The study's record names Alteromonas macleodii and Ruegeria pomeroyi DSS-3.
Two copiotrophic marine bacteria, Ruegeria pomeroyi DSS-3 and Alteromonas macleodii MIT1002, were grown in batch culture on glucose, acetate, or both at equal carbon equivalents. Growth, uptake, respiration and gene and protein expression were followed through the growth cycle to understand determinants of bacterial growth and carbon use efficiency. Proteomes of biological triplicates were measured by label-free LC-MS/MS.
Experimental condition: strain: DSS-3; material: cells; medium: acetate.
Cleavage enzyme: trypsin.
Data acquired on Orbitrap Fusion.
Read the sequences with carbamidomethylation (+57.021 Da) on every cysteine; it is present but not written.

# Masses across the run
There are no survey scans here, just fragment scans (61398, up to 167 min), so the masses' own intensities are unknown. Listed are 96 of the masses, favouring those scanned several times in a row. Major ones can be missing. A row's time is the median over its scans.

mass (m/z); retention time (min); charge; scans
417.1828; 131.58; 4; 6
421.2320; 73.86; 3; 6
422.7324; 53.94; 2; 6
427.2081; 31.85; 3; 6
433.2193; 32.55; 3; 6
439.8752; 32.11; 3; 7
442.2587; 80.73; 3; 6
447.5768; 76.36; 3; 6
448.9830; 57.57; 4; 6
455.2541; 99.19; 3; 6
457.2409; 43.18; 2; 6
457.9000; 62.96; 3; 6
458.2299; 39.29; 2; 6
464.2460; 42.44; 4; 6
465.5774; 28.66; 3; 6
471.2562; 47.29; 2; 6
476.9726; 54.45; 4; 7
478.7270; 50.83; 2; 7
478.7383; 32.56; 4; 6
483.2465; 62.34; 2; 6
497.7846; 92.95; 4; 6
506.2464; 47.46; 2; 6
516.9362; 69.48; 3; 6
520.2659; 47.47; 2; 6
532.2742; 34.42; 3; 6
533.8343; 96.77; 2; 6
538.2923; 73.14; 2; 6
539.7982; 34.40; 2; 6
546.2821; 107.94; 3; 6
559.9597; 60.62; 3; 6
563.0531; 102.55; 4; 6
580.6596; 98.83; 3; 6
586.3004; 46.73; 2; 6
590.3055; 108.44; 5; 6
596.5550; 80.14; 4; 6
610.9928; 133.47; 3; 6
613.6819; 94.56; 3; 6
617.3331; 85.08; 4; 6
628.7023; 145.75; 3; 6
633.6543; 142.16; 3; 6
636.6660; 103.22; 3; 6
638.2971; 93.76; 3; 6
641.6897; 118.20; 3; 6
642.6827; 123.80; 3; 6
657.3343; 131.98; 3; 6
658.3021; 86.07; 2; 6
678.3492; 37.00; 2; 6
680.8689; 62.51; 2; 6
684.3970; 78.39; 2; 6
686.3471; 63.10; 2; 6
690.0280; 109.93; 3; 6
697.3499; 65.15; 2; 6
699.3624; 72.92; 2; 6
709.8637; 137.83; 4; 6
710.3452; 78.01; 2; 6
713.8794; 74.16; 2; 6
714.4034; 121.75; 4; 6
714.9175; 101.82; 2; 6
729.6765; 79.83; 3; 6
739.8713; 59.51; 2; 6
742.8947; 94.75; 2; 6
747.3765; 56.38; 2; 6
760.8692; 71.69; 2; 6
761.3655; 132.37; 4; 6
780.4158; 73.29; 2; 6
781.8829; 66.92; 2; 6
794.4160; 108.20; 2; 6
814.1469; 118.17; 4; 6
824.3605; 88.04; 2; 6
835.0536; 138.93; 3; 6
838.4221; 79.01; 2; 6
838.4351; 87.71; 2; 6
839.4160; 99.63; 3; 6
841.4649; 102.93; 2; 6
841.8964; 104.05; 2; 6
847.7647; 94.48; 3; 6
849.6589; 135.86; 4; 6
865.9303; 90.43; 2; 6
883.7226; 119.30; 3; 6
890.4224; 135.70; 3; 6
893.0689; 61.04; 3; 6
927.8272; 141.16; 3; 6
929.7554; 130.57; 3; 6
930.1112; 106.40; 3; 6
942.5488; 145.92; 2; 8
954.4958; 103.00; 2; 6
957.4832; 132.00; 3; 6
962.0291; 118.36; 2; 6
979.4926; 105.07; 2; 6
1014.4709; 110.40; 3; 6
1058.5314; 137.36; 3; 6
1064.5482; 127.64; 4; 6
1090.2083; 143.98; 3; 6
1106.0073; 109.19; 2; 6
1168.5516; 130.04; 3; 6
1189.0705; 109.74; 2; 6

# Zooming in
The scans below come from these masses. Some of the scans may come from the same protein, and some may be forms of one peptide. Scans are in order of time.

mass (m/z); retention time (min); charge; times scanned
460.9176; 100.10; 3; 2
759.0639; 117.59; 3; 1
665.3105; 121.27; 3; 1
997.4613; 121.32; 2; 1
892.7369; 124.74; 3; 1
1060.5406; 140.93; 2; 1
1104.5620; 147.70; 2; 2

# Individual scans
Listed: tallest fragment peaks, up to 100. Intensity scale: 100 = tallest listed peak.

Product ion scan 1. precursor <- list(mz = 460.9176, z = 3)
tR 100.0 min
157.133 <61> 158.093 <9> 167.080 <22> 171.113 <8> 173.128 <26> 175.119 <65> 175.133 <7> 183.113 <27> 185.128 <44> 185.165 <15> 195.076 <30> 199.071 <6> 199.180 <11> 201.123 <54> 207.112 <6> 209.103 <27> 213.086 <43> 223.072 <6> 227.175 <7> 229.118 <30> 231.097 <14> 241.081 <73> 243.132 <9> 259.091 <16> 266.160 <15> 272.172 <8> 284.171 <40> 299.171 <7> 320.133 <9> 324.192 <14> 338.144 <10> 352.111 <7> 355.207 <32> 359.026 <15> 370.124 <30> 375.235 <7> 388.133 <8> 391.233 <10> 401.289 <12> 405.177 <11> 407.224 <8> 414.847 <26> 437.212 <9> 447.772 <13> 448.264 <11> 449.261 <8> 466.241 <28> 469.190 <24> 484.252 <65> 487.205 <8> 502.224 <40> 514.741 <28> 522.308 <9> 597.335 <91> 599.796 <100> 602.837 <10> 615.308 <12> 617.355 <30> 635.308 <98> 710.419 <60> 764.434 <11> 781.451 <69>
Ion assignments: a2 (231.10), b2-H2O (241.08), b2 (259.09), y2-H2O (266.16), y2 (284.17), y5++ (299.17), int(EAH-H2O) (320.13), int(EAH) (338.14), y3 (355.21), b3-H2O (370.12), b3 (388.13), y7++ (391.23), y8++ (447.77), y4-H2O (466.24), b4-H2O (469.19), y4 (484.25), b4 (487.21), y5 (597.34), y6 (710.42), y7-NH3 (764.43), y7 (781.45)
Peptide: EEEVLALIEAHK 99%
Protein: DUF1223 domain-containing protein (SPO2311, Q5LR21)

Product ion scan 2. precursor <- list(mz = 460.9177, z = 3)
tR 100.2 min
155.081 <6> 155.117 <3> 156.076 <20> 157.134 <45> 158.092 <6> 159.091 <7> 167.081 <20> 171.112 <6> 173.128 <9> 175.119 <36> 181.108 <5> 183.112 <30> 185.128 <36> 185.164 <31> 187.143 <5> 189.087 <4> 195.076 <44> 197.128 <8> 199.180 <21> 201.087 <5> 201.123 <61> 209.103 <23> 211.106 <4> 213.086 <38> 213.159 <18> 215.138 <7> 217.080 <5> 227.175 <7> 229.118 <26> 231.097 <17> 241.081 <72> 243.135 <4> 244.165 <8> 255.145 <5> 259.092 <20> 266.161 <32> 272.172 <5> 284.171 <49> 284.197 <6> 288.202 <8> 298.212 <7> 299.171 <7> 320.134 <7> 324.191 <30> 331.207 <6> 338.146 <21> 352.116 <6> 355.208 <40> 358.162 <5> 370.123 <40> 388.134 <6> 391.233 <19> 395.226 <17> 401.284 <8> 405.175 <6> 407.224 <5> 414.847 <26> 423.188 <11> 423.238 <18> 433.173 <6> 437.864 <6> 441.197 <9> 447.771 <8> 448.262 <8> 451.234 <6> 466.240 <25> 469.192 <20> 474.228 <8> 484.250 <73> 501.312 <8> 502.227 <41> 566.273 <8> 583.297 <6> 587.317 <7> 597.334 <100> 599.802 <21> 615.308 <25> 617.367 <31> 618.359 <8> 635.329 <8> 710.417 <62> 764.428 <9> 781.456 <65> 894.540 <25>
Same precursor as scan 1 and at about the same time. The peaks in common include that scan's y3, y4, y5, y5++, y6, y7, y7++ and y8++.
Ion assignments: a2 (231.10), b2-H2O (241.08), b2 (259.09), y2-H2O (266.16), y2 (284.17), int(VLA) (284.20), int(LAL) (298.21), y5++ (299.17), int(EAH-H2O) (320.13), int(EAH) (338.15), y3 (355.21), int(EEV) (358.16), b3-H2O (370.12), b3 (388.13), y7++ (391.23), y8++ (447.77), y4-H2O (466.24), b4-H2O (469.19), y4 (484.25), y5 (597.33), y6 (710.42), y7-NH3 (764.43), y7 (781.46), y8 (894.54)
Peptide: EEEVLALIEAHK 99%
Protein: DUF1223 domain-containing protein (SPO2311, Q5LR21)

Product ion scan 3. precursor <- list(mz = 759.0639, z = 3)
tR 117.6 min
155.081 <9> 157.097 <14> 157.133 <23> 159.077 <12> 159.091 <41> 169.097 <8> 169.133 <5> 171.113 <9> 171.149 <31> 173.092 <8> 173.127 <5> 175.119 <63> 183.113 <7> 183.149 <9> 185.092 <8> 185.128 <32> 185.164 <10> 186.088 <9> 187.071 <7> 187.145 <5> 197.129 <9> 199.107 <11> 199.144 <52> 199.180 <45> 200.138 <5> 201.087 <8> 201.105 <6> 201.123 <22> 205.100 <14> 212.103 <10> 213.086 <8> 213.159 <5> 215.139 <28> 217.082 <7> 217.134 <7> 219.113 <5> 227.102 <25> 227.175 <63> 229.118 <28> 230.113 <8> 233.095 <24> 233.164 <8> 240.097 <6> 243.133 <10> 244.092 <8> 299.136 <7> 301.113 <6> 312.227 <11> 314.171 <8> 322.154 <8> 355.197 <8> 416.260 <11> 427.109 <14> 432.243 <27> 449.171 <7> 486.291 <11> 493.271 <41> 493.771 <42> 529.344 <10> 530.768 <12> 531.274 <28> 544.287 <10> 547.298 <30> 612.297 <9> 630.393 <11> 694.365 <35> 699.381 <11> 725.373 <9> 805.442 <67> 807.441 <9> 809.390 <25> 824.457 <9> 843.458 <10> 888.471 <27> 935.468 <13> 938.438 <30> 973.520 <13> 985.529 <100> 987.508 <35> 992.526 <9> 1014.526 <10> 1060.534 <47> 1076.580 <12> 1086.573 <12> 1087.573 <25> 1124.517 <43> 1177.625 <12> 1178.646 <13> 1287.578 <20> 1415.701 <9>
Ion assignments: none
Peptide: no peptide assigned

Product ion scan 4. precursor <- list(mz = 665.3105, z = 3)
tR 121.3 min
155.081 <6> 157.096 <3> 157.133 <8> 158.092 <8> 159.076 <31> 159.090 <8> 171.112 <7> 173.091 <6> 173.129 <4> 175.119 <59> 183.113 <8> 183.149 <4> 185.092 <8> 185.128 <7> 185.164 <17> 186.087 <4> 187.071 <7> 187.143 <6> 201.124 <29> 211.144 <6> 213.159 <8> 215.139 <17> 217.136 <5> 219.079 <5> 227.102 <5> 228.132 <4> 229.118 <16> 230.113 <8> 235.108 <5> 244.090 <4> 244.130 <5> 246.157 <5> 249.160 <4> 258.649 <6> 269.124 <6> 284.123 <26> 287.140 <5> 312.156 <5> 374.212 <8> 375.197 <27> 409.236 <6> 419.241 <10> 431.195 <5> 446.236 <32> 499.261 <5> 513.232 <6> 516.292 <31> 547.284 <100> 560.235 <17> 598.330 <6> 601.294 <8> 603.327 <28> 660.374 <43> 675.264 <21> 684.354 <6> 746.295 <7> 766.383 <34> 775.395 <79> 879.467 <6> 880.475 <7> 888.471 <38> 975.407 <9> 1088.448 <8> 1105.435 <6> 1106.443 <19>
Ion assignments: int(PG) (155.08), y1-NH3 (158.09), b2 (159.08), int(TA) (173.09), y1 (175.12), int(GE) (187.07), int(IT-CO) (187.14), int(LD-CO) (201.12), int(IT) (215.14), int(LD) (229.12), b3 (230.11), int(TAA) (244.13), int(PGE) (284.12), y3 (375.20), int(PGEF) (431.20), y4 (446.24), b6 (513.23), y5 (547.28), int(PGEFE) (560.24), y6 (660.37), int(PGEFED) (675.26), y7 (775.40), y8 (888.47), b10 (975.41), b11-H2O (1088.45), b11 (1106.44)
Peptide: TGAPGEFEDAMLDITAAER 99%
Protein: Iron-sulfur cluster-binding protein (SPO0766, Q5LVD6)

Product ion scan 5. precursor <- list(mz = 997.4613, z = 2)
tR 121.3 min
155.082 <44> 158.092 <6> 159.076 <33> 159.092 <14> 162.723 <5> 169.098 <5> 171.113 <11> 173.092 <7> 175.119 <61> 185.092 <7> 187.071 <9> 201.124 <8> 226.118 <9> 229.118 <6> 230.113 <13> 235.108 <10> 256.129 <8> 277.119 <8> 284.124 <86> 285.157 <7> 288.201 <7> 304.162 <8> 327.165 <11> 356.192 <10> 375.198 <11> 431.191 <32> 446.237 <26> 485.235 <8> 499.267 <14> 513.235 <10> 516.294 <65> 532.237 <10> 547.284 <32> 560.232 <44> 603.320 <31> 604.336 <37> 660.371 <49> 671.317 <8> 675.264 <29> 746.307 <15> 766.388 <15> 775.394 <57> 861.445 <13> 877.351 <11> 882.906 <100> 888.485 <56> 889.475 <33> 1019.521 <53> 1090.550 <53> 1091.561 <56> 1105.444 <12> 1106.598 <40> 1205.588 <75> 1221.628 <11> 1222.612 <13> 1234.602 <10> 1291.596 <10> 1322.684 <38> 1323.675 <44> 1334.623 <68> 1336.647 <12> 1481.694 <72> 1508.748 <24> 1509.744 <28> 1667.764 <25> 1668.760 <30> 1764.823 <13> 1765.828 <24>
The same neutral mass as scan 4, at another charge and at about the same time. Recurring here: that scan's b6, y1, y3, y4, y5, y6, y7 and y8.
Ion assignments: int(PG) (155.08), y1-NH3 (158.09), b2 (159.08), int(AP) (169.10), int(TA) (173.09), y1 (175.12), int(GE) (187.07), int(LD-CO) (201.12), int(GAP) (226.12), int(LD) (229.12), b3 (230.11), int(EF) (277.12), int(PGE) (284.12), y2 (304.16), b4 (327.17), y3 (375.20), int(PGEF) (431.19), y4 (446.24), a6 (485.24), b6 (513.24), y5 (547.28), int(PGEFE) (560.23), y6 (660.37), int(PGEFED) (675.26), y7 (775.39), y16++ (882.91), y8 (888.49), y9 (1019.52), y10 (1090.55), y10 iso1 (1091.56), y11 (1205.59), y12 (1334.62), y13 (1481.69), y15 (1667.76), y15 iso1 (1668.76), y16 (1764.82), y16 iso1 (1765.83)
Peptide: TGAPGEFEDAMLDITAAER 99%
Protein: Iron-sulfur cluster-binding protein (SPO0766, Q5LVD6)

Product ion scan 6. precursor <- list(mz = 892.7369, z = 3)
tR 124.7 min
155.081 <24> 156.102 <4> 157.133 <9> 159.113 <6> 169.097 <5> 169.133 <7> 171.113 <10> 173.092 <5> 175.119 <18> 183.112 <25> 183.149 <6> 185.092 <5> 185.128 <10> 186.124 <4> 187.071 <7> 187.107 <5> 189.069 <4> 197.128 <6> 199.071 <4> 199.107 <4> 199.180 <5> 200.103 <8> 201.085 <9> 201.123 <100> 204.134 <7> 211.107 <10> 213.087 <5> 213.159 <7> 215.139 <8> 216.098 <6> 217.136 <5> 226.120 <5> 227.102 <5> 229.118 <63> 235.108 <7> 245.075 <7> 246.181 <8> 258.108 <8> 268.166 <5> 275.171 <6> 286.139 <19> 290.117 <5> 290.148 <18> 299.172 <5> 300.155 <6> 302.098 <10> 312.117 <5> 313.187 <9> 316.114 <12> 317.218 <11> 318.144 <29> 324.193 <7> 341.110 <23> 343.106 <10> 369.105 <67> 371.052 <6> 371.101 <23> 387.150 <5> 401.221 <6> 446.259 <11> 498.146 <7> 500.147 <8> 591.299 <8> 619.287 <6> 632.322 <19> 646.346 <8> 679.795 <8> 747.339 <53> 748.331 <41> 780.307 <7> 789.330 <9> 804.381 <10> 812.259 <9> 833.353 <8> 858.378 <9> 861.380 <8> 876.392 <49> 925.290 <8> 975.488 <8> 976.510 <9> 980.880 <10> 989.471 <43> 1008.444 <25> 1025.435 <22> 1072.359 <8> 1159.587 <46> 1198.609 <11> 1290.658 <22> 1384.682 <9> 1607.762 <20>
Ion assignments: none
Peptide: unassigned

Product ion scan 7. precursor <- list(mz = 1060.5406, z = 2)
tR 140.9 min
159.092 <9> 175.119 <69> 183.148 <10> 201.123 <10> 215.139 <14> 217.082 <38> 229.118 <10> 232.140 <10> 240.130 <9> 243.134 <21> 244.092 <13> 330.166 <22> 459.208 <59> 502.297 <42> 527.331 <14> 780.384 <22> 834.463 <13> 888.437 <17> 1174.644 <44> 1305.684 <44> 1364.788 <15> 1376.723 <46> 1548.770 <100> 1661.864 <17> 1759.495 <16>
Ion assignments: y1 (175.12), int(DI-CO) (201.12), int(IE-CO) (215.14), b2 (217.08), int(DI) (229.12), int(IE) (243.13), int(GDA) (244.09), b3 (330.17), b4 (459.21), y4 (502.30), y6 (780.38), y10 (1174.64), y11 (1305.68), y12 (1376.72), y14 (1548.77), y15 (1661.86)
Peptide: TDIEIGDAMIPAIYDLVDR 90%
Protein: UDP-3-O-acyl-N-acetylglucosamine deacetylase (lpxC, Q5LU53)

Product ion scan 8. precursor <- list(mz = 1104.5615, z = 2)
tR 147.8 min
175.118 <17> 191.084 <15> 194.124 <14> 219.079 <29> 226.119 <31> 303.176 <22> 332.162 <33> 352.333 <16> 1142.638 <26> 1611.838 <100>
Ion assignments: y1 (175.12), a2 (191.08), b2 (219.08), int(PQ) (226.12), y3 (303.18), b3 (332.16), y15 (1611.84)
Peptide: SMIYTPQMIIQGVEDVVGAR at M+1 90%
Protein: DUF1223 domain-containing protein (SPO2311, Q5LR21)

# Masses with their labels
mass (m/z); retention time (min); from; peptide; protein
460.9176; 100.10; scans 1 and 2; EEEVLALIEAHK; DUF1223 domain-containing protein (Q5LR21)
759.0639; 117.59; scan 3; unassigned; -
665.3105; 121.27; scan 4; TGAPGEFEDAMLDITAAER; Iron-sulfur cluster-binding protein (Q5LVD6)
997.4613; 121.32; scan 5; TGAPGEFEDAMLDITAAER; Iron-sulfur cluster-binding protein (Q5LVD6)
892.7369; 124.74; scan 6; unassigned; -
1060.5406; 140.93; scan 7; TDIEIGDAMIPAIYDLVDR; lpxC
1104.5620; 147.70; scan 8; SMIYTPQMIIQGVEDVVGAR at M+1; DUF1223 domain-containing protein (Q5LR21)

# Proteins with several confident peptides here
- Scans 1, 2 and 8: 2 peptides of DUF1223 domain-containing protein (SPO2311, Q5LR21). These scans cover residues 154-185 of its 294 residues.